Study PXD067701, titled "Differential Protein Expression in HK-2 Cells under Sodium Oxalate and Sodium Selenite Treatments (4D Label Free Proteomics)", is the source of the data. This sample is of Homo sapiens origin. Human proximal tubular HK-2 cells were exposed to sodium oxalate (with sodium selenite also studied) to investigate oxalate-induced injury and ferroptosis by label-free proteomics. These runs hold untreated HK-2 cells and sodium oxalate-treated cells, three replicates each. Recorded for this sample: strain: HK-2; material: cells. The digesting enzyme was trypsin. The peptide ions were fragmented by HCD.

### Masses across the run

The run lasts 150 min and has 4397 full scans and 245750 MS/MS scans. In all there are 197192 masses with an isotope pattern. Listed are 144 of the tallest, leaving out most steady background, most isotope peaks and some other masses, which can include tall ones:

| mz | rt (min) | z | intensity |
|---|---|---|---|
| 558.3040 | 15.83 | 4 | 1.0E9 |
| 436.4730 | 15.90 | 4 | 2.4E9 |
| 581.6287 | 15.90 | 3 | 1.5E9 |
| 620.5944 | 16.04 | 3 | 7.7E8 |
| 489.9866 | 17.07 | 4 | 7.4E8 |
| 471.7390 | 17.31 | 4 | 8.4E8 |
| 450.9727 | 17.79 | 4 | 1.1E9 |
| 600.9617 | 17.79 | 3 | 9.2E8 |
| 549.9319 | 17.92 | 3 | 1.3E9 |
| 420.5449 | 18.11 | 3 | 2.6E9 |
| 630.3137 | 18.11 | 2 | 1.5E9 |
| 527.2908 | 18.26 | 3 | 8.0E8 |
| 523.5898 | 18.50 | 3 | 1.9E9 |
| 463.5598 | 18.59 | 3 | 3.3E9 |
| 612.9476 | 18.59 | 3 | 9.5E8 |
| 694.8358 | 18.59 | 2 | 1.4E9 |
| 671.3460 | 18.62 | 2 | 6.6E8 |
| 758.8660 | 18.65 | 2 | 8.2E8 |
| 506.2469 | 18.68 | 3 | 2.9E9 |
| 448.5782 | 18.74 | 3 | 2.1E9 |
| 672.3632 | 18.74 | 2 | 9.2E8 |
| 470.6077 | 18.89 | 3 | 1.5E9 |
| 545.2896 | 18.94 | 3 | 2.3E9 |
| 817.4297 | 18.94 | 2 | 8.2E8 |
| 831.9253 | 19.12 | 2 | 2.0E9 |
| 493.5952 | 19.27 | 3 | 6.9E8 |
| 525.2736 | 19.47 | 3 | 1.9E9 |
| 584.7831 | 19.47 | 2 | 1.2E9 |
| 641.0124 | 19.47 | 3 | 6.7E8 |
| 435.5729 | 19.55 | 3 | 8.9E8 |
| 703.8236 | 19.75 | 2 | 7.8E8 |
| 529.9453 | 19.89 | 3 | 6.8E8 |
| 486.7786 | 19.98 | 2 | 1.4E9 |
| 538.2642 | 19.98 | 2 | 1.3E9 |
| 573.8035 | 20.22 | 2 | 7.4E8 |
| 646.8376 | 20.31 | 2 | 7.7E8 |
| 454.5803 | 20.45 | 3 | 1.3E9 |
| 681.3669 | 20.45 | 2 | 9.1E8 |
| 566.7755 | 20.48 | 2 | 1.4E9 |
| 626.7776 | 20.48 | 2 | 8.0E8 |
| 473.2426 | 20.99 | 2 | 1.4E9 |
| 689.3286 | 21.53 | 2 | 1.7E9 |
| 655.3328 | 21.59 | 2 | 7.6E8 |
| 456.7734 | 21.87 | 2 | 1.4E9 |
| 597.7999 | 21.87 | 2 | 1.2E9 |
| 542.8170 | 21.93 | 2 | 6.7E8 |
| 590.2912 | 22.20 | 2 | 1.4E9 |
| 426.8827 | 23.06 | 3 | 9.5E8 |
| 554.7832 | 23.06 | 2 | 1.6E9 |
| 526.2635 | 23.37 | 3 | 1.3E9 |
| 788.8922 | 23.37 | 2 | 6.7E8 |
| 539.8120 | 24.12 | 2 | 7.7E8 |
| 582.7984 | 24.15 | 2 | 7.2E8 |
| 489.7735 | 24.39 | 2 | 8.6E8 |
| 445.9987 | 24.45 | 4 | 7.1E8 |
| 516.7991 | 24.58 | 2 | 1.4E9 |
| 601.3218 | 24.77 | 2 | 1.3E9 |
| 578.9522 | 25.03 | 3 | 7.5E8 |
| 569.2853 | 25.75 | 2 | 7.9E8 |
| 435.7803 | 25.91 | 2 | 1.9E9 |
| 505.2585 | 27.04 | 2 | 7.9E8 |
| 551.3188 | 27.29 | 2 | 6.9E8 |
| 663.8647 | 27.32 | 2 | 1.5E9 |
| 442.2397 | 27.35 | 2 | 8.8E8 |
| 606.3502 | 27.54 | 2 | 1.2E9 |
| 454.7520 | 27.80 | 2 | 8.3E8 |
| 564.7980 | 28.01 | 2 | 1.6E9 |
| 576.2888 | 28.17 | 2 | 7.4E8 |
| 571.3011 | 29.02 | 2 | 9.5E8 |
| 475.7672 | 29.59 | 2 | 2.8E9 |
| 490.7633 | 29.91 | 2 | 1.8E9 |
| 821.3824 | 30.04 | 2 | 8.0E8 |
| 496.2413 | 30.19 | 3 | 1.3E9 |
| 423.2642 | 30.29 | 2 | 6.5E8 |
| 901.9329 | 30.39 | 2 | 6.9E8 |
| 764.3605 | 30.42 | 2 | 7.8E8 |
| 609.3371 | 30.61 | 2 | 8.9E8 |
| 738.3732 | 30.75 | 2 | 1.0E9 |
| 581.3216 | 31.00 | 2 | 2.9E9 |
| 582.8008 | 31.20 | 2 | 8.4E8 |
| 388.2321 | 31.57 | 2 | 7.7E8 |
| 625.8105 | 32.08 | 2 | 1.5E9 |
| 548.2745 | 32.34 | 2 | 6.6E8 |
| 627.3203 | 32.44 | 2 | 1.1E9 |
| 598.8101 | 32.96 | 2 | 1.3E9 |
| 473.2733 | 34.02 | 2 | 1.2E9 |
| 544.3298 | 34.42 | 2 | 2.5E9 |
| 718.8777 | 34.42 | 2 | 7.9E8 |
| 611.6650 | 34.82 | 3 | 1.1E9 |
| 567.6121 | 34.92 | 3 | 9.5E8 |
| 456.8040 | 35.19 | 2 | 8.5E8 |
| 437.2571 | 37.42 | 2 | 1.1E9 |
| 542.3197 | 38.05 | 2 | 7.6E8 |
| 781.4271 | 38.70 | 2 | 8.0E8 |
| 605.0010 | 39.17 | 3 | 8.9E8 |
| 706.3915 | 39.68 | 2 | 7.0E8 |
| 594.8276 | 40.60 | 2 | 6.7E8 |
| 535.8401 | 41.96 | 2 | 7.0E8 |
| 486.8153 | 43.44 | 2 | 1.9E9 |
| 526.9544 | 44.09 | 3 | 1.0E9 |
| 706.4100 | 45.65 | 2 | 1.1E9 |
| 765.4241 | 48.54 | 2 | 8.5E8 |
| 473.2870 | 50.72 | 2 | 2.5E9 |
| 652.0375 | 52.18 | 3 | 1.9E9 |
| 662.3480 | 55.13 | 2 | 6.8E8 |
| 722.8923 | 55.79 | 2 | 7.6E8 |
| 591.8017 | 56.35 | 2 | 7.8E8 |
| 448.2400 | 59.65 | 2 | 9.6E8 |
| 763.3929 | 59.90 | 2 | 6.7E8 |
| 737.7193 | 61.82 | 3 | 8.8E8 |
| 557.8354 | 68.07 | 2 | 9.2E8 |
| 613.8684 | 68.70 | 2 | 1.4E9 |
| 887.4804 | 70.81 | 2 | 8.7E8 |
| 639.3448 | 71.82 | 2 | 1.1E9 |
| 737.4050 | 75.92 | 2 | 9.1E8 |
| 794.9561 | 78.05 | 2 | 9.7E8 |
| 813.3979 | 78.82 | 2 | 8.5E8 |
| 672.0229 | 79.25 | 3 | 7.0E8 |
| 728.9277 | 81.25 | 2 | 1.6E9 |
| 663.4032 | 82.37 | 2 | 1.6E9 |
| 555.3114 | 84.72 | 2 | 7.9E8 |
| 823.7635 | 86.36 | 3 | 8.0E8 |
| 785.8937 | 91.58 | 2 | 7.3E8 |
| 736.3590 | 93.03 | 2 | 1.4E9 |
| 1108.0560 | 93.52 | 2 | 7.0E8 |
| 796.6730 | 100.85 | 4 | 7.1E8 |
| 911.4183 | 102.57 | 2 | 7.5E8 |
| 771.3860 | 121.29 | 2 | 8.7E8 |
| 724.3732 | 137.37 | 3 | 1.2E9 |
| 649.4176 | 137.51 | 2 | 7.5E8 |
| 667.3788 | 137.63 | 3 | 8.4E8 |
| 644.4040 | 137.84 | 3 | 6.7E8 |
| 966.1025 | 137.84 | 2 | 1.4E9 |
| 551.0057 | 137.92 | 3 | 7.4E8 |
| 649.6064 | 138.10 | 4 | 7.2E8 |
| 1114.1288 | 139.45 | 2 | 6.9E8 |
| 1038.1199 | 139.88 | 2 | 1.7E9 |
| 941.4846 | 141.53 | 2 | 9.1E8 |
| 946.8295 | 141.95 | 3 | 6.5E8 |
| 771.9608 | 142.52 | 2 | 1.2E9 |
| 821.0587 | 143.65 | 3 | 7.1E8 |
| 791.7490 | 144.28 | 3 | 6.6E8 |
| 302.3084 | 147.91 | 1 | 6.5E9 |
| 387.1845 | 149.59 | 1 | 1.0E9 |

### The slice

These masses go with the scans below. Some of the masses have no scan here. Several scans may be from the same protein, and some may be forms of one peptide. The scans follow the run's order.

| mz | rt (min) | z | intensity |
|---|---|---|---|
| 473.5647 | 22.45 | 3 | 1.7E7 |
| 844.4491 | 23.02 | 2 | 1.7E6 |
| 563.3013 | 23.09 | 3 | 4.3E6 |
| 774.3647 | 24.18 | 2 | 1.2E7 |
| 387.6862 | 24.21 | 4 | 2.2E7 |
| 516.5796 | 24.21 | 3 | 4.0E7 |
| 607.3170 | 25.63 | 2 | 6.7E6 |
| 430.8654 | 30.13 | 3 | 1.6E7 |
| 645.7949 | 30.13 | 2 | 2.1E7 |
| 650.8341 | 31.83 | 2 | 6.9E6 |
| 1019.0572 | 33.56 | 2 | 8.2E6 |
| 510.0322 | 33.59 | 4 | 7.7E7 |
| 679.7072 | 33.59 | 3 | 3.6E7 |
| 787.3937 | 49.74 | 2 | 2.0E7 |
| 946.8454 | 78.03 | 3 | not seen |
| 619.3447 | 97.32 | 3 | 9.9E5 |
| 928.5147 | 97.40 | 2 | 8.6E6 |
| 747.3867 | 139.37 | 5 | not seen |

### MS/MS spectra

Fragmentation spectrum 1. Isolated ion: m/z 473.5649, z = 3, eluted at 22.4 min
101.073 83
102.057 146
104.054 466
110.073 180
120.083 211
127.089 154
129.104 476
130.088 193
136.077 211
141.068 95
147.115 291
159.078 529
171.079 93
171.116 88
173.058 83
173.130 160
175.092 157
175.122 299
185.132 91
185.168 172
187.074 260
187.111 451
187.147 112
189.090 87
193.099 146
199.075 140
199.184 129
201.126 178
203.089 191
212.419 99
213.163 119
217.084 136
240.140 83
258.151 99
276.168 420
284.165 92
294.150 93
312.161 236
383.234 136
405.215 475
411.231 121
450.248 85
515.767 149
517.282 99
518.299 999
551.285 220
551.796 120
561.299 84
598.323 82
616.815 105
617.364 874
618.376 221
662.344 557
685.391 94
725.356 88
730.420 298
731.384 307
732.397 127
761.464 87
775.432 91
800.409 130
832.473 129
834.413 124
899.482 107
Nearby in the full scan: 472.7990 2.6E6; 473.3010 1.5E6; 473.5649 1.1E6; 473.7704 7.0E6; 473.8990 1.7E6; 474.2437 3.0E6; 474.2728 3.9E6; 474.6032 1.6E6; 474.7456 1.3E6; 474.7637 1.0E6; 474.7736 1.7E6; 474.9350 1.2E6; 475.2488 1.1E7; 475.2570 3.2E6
Call: DAMAMVDHC[Carbamidomethyl]LKK
Confidence: secure, 98%
Also possible: n/a
Matched peaks: 147.115 y1; 685.391 y5; 800.409 y6; 899.482 y7; 450.248 y7^2; 515.767 y8^2; 551.285 y9^2; 616.815 y10^2; 187.074 b2; 129.104 y1-H2O; 130.088 y1-NH3; 159.078 a2; 104.054 imm M; 110.073 imm H

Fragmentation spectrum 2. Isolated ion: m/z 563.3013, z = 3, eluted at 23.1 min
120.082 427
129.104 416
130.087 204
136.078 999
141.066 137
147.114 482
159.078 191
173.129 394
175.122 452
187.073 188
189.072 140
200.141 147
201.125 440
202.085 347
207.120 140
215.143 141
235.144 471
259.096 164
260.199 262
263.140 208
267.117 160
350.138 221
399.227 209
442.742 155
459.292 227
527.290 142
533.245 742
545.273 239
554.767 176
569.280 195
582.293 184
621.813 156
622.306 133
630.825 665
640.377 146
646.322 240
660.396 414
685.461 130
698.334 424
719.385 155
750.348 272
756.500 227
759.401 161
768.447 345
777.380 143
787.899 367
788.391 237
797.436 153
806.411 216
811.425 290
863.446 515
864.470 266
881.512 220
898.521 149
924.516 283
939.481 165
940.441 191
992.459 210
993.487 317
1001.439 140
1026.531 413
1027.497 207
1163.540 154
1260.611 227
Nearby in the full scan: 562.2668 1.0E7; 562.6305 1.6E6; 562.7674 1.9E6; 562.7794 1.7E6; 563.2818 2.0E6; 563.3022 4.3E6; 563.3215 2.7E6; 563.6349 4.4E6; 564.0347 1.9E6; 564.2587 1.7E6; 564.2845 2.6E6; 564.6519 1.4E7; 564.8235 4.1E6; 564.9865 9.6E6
Call: LSNLPHSGYSDSAVLK
Confidence: secure, 99%
Also possible: n/a
Matched peaks: 147.114 y1; 260.199 y2; 719.385 y7; 939.481 y9; 1026.531 y10; 582.293 y11^2; 1260.611 y12; 630.825 y12^2; 787.899 y15^2; 201.125 b2; 806.411 b8; 129.104 y1-H2O; 130.087 y1-NH3; 621.813 y12-H2O^2; 622.306 y12-NH3^2; 173.129 a2; 136.078 imm Y

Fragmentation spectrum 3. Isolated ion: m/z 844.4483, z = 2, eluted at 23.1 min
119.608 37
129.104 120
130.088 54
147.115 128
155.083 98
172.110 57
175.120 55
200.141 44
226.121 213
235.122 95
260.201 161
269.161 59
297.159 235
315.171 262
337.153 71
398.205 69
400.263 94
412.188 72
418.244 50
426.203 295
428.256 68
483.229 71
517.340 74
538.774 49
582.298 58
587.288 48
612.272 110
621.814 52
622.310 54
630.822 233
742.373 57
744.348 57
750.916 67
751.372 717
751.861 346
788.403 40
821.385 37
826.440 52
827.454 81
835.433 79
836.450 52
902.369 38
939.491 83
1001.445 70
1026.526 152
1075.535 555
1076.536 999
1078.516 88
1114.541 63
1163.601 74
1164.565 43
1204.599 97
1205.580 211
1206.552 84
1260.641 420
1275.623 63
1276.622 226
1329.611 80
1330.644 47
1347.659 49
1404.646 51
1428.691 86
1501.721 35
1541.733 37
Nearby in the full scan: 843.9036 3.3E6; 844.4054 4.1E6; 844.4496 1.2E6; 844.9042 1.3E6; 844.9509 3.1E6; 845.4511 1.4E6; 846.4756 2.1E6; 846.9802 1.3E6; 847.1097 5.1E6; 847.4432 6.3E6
The same neutral mass as scan 2, in a different charge state and at about the same time. Shared peaks include scan 2's y1, y2, y9, y10, y11^2 and y12^2.
Call: LSNLPHSGYSDSAVLK
Confidence: secure, 99%
Also possible: n/a
Matched peaks: 147.115 y1; 260.201 y2; 517.340 y5; 939.491 y9; 1026.526 y10; 582.298 y11^2; 1260.641 y12; 630.822 y12^2; 315.171 b3; 428.256 b4; 1428.691 b14; 129.104 y1-H2O; 130.088 y1-NH3; 621.814 y12-H2O^2; 622.310 y12-NH3^2; 297.159 b3-H2O; 400.263 a4

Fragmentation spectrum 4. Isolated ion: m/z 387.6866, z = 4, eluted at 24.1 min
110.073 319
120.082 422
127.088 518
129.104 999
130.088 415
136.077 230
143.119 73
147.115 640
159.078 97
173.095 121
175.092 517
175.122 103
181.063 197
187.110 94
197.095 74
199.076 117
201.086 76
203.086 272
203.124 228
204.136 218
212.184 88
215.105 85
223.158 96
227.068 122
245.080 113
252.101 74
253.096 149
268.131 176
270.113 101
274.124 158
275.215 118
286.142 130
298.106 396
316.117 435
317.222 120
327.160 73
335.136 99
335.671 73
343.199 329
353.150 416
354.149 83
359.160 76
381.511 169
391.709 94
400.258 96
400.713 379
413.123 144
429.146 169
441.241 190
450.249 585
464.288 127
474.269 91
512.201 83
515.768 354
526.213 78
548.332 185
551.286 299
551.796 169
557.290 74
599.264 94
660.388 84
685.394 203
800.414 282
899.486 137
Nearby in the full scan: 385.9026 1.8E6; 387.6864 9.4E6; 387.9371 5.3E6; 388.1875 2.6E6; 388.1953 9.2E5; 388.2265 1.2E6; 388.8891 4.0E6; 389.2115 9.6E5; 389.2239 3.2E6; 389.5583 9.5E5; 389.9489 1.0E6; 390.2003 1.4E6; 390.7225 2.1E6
Relative to scan 1, the neutral mass is about 129.04 Da heavier. The peaks in common include scan 1's y1, y5, y6, y7, y7^2, y8^2 and y9^2. Shifted by that mass: scan 1's b2 to 316.117 (b3 here).
Call: EDAMAMVDHC[Carbamidomethyl]LKK
Confidence: secure, 99%
Also possible: n/a
Matched peaks: 147.115 y1; 275.215 y2; 548.332 y4; 685.394 y5; 343.199 y5^2; 800.414 y6; 400.713 y6^2; 899.486 y7; 450.249 y7^2; 515.768 y8^2; 551.286 y9^2; 245.080 b2; 316.117 b3; 129.104 y1-H2O; 130.088 y1-NH3; 391.709 y6-H2O^2; 441.241 y7-H2O^2; 227.068 b2-H2O; 298.106 b3-H2O; 429.146 b4-H2O; 175.092 AM-CO internal; 187.110 VD-CO internal; 203.086 AM internal; 215.105 VD internal; 253.096 DH internal; 274.124 C[Carbamidomethyl]L internal; 512.201 VDHC[Carbamidomethyl] internal; 526.213 DHC[Carbamidomethyl]L internal; 110.073 imm H

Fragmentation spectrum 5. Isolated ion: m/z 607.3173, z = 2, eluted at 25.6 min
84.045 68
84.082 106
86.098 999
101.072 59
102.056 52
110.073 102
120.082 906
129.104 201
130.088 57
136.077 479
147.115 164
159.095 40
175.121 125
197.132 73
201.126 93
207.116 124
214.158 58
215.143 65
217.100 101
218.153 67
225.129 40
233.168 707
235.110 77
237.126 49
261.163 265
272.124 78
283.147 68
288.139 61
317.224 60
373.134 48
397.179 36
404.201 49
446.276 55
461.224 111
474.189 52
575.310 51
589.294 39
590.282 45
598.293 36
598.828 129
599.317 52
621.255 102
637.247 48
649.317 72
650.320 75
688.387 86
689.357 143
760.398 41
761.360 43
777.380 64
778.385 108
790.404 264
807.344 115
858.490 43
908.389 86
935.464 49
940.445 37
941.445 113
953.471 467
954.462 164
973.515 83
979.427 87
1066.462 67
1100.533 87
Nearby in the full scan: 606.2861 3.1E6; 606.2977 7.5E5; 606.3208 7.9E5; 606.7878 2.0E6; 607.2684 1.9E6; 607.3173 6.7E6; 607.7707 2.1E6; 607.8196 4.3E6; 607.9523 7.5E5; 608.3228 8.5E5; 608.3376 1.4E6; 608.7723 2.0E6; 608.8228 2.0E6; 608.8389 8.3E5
Call: LFYTNEEVAK
Confidence: secure, 99%
Also possible: n/a
Matched peaks: 147.115 y1; 218.153 y2; 317.224 y3; 575.310 y5; 689.357 y6; 790.404 y7; 953.471 y8; 1100.533 y9; 261.163 b2; 129.104 y1-H2O; 130.088 y1-NH3; 201.126 y2-NH3; 935.464 y8-H2O; 233.168 a2; 474.189 TNEE internal; 84.045 imm E-H2O; 84.082 imm K-NH3; 86.098 imm L/I; 102.056 imm E; 120.082 imm F; 136.077 imm Y

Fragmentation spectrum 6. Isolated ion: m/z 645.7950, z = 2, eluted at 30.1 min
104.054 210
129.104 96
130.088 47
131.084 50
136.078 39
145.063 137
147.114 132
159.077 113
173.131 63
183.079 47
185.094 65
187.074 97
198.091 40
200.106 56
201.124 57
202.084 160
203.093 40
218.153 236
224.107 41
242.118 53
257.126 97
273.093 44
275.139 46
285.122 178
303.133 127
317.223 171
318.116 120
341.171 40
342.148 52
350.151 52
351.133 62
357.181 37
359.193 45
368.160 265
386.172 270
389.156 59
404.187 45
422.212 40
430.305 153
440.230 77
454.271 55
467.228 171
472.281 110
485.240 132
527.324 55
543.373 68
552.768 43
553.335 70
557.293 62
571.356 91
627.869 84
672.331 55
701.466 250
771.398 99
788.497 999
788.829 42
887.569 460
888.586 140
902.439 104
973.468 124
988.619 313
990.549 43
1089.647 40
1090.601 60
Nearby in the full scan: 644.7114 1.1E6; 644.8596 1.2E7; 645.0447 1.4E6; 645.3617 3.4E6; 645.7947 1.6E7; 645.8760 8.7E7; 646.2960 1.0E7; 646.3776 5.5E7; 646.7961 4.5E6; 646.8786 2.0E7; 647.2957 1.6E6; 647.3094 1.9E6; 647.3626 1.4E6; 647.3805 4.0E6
Compared with scan 1, the neutral mass is about 128.10 Da lighter. Shared peaks include scan 1's b2 and y1. Shifted by that mass, divided by the ion's charge: that scan's y5 to 557.293 (y4 here), y7 to 771.398 (y6 here), y10^2 to 552.768 (y9^2 here).
Call: DAMAMVDHC[Carbamidomethyl]LK
Confidence: probable, 85%
Also possible: another sequence or form, outside chance, 15%
Matched peaks: 147.114 y1; 557.293 y4; 672.331 y5; 771.398 y6; 902.439 y7; 973.468 y8; 552.768 y9^2; 187.074 b2; 318.116 b3; 389.156 b4; 129.104 y1-H2O; 130.088 y1-NH3; 159.077 a2; 104.054 imm M

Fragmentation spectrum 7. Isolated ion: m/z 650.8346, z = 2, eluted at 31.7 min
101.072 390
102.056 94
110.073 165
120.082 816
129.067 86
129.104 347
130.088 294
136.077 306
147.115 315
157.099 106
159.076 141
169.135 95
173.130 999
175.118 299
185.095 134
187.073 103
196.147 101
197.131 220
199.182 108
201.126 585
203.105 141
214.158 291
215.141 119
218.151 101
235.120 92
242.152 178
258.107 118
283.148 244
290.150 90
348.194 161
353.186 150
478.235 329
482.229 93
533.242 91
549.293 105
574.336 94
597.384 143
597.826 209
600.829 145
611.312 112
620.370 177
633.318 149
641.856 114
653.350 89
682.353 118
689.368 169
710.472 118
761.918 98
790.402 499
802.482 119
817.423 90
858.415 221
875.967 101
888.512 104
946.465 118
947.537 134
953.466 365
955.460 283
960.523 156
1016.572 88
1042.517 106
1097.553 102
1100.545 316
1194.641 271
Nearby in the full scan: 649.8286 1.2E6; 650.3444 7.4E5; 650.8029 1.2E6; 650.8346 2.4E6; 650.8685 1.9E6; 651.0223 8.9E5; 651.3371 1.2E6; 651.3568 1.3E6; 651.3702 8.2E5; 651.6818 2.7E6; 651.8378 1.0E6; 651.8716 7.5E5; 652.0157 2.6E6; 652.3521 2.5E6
Relative to scan 5, the neutral mass is about 87.03 Da heavier. Shared peaks include scan 5's y1, y2, y7, y8 and y9. Moved by the same mass: scan 5's b2 to 348.194 (b3 here).
Call: SLFYTNEEVAK
Confidence: secure, 99%
Also possible: n/a
Matched peaks: 147.115 y1; 218.151 y2; 790.402 y7; 953.466 y8; 1100.545 y9; 201.126 b2; 348.194 b3; 129.104 y1-H2O; 130.088 y1-NH3; 173.130 a2; 102.056 imm E; 120.082 imm F; 136.077 imm Y

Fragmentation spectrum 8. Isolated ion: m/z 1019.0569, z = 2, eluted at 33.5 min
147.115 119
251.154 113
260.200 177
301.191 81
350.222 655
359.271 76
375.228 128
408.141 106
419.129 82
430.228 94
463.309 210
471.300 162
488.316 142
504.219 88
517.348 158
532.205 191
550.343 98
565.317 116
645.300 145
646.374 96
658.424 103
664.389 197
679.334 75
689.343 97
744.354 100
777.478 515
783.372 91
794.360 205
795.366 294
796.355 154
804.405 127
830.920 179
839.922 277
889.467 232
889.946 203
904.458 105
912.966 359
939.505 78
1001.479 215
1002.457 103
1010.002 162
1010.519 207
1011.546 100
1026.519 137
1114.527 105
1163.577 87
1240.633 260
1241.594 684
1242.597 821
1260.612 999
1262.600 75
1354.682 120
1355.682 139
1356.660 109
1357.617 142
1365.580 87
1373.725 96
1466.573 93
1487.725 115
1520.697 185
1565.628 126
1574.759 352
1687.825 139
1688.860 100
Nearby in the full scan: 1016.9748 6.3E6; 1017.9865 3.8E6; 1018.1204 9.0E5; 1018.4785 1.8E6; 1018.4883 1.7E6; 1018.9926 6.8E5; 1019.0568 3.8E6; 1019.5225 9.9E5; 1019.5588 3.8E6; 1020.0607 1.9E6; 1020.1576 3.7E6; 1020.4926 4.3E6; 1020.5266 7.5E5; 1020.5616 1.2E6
Relative to scan 2, the neutral mass is about 349.22 Da heavier. The peaks in common include scan 2's y1, y2 and y10. Moved by the same mass: scan 2's b2 to 550.343 (b5 here).
Call: VIHLSNLPHSGYSDSAVLK
Confidence: secure, 99%
Also possible: n/a
Matched peaks: 147.115 y1; 260.200 y2; 359.271 y3; 517.348 y5; 939.505 y9; 1026.519 y10; 1163.577 y11; 1373.725 y13; 912.966 y17^2; 350.222 b3; 463.309 b4; 550.343 b5; 664.389 b6; 777.478 b7; 804.405 b15^2; 839.922 b16^2; 889.467 b17^2; 904.458 y17-NH3^2; 646.374 b6-H2O; 830.920 b16-H2O^2; 251.154 IH internal

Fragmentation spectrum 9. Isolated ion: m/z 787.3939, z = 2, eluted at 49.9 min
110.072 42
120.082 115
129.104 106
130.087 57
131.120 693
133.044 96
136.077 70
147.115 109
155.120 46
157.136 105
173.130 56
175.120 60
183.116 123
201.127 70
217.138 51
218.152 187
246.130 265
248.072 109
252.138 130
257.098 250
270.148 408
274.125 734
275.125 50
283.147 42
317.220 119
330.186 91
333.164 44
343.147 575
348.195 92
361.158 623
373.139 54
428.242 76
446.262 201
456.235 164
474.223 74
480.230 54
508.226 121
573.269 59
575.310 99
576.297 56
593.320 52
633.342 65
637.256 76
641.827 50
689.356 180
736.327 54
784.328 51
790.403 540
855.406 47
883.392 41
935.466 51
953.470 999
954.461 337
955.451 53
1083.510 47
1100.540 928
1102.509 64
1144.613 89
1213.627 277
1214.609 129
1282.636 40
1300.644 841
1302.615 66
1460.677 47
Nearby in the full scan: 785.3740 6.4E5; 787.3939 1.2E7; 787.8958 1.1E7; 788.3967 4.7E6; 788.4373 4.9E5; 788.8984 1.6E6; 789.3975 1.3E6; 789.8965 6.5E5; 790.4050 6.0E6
Relative to scan 7, the neutral mass is about 273.12 Da heavier. Shared peaks include scan 7's y1, y2, y7, y8 and y9.
Call: LC[Carbamidomethyl]SLFYTNEEVAK
Confidence: secure, 99%
Also possible: n/a
Matched peaks: 147.115 y1; 218.152 y2; 317.220 y3; 446.262 y4; 575.310 y5; 689.356 y6; 790.403 y7; 953.470 y8; 1100.540 y9; 1213.627 y10; 1300.644 y11; 1460.677 y12; 274.125 b2; 361.158 b3; 129.104 y1-H2O; 130.087 y1-NH3; 201.127 y2-NH3; 935.466 y8-H2O; 1083.510 y9-NH3; 1282.636 y11-H2O; 641.827 y11-H2O^2; 343.147 b3-H2O; 456.235 b4-H2O; 246.130 a2; 333.164 a3; 248.072 C[Carbamidomethyl]S internal; 330.186 SLF-H2O internal; 348.195 SLF internal; 373.139 NEE internal; 508.226 C[Carbamidomethyl]SLF internal; 120.082 imm F; 133.044 imm C(cam); 136.077 imm Y

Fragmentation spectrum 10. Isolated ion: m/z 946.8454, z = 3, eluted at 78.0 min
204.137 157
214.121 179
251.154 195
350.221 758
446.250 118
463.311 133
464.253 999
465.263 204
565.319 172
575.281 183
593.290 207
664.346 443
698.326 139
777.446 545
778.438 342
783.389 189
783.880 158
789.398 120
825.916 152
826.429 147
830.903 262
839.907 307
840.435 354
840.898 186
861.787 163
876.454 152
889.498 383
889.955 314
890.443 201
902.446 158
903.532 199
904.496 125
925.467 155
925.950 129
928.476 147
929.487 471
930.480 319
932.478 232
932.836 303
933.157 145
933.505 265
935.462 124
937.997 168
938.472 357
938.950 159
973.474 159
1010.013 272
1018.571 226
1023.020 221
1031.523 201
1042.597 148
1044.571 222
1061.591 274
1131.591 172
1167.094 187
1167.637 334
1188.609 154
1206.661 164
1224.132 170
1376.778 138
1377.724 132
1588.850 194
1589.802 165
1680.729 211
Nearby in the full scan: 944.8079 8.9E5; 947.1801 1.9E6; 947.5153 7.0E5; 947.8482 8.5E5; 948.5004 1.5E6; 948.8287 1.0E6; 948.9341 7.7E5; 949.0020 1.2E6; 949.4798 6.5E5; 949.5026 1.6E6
Call: VIHLSNLPHSGYSDSAVLK[Carbamyl]LAEPYGK
Confidence: outside chance, 30%
Also possible: another sequence or form, favoured, 70%
Matched peaks: 204.137 y2; 464.253 y4; 593.290 y5; 1061.591 y9; 1188.609 y22^2; 350.221 b3; 463.311 b4; 839.907 b16^2; 1031.523 b19^2; 575.281 y5-H2O; 1044.571 y9-NH3; 1589.802 b15-H2O; 830.903 b16-H2O^2; 1023.020 b19-NH3^2

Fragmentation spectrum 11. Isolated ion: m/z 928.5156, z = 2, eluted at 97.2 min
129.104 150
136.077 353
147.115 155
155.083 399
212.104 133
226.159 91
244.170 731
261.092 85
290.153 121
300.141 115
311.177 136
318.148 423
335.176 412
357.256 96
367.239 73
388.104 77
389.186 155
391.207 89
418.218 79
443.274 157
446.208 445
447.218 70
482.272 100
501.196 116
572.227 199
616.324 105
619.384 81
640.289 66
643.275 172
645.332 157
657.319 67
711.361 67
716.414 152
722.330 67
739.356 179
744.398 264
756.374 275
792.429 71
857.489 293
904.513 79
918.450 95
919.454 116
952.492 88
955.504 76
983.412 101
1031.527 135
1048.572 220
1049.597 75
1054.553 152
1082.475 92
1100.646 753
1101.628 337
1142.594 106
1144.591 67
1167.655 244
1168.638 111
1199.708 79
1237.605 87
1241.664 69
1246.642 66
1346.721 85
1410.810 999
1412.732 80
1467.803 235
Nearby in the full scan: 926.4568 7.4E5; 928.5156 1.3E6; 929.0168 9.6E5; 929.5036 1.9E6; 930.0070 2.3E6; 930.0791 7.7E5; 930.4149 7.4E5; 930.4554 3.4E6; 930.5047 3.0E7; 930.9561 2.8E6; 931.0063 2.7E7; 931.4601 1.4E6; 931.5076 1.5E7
Call: GPYQPNVPVGIDYVIPK
Confidence: secure, 99%
Also possible: n/a
Matched peaks: 147.115 y1; 244.170 y2; 357.256 y3; 619.384 y5; 904.513 y8; 1100.646 y10; 1199.708 y11; 1410.810 y13; 155.083 b2; 318.148 b3; 446.208 b4; 756.374 b7; 952.492 b9; 1237.605 b12; 129.104 y1-H2O; 226.159 y2-H2O; 716.414 y6-H2O; 300.141 b3-H2O; 640.289 b6-NH3; 739.356 b7-NH3; 290.153 a3; 212.104 PN internal; 367.239 PVGI internal; 389.186 PYQ internal; 645.332 PVGIDY internal; 136.077 imm Y

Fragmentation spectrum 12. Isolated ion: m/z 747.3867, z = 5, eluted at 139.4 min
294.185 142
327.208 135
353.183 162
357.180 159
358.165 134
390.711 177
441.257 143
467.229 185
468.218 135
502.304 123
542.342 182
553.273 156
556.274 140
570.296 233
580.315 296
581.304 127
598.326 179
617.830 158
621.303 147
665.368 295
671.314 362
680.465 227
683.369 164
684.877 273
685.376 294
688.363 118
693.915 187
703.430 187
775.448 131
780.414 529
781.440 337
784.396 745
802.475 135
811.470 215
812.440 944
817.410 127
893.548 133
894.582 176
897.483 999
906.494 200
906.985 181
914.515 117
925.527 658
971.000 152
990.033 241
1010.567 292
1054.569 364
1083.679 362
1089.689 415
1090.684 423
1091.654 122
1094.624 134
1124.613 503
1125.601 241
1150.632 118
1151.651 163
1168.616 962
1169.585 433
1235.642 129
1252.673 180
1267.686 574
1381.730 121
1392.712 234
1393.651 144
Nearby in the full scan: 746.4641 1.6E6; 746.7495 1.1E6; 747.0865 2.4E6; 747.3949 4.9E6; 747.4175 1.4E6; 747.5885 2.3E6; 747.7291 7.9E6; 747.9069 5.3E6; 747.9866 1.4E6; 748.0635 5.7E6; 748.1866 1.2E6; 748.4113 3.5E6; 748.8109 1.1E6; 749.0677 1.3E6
Call: INEAFIEMATTEDAQAAVDYYTTTPALVFGKPVR
Confidence: uncertain, 60%
Also possible: another sequence or form, uncertain, 40%
Matched peaks: 703.430 y6; 1083.679 y10; 542.342 y10^2; 693.915 y13^2; 775.448 y14^2; 357.180 b3; 817.410 b7; 1125.601 y21-H2O^2
Likely also present: INVNEIFYDLVR (2+, m/z 747.91): 327.208 b3; 502.304 y4; 570.296 b5; 665.368 y5; 812.440 y6; 925.527 y7; 1054.569 y8; 1168.616 y9; 1267.686 y10; 1381.730 y11

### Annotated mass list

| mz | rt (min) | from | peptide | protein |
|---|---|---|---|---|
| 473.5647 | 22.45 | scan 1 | DAMAMVDHC[Carbamidomethyl]LKK | MATR3 |
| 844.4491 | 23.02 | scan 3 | LSNLPHSGYSDSAVLK | MATR3 |
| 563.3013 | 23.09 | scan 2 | LSNLPHSGYSDSAVLK | MATR3 |
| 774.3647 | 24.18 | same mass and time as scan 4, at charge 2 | EDAMAMVDHC[Carbamidomethyl]LKK | MATR3 |
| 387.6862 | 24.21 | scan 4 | EDAMAMVDHC[Carbamidomethyl]LKK | MATR3 |
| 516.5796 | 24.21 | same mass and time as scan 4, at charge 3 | EDAMAMVDHC[Carbamidomethyl]LKK | MATR3 |
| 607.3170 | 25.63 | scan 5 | LFYTNEEVAK | MATR3 |
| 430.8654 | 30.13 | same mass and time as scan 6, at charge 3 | DAMAMVDHC[Carbamidomethyl]LK | MATR3 |
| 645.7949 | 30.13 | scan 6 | DAMAMVDHC[Carbamidomethyl]LK | MATR3 |
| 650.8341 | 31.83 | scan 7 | SLFYTNEEVAK | MATR3 |
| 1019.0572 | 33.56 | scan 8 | VIHLSNLPHSGYSDSAVLK | MATR3 |
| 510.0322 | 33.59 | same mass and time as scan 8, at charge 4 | VIHLSNLPHSGYSDSAVLK | MATR3 |
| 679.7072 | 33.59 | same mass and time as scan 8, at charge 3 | VIHLSNLPHSGYSDSAVLK | MATR3 |
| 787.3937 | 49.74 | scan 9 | LC[Carbamidomethyl]SLFYTNEEVAK | MATR3 |
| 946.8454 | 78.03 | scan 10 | VIHLSNLPHSGYSDSAVLK[Carbamyl]LAEPYGK (only a guess) | MATR3, if the peptide is right |
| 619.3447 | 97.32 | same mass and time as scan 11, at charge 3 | GPYQPNVPVGIDYVIPK | MATR3 |
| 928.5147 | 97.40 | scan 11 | GPYQPNVPVGIDYVIPK | MATR3 |
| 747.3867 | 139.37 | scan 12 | INEAFIEMATTEDAQAAVDYYTTTPALVFGKPVR (uncertain) | MATR3, if the peptide is right |

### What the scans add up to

- Scans 1, 2, 3, 4, 5, 6, 7, 8, 9 and 11: 9 peptides of Matrin-3 (MATR3, P43243). These scans cover residues 497-515, 543-555, 782-798 and 805-817 of its 847 residues. Scans 10 and 12 may belong here too.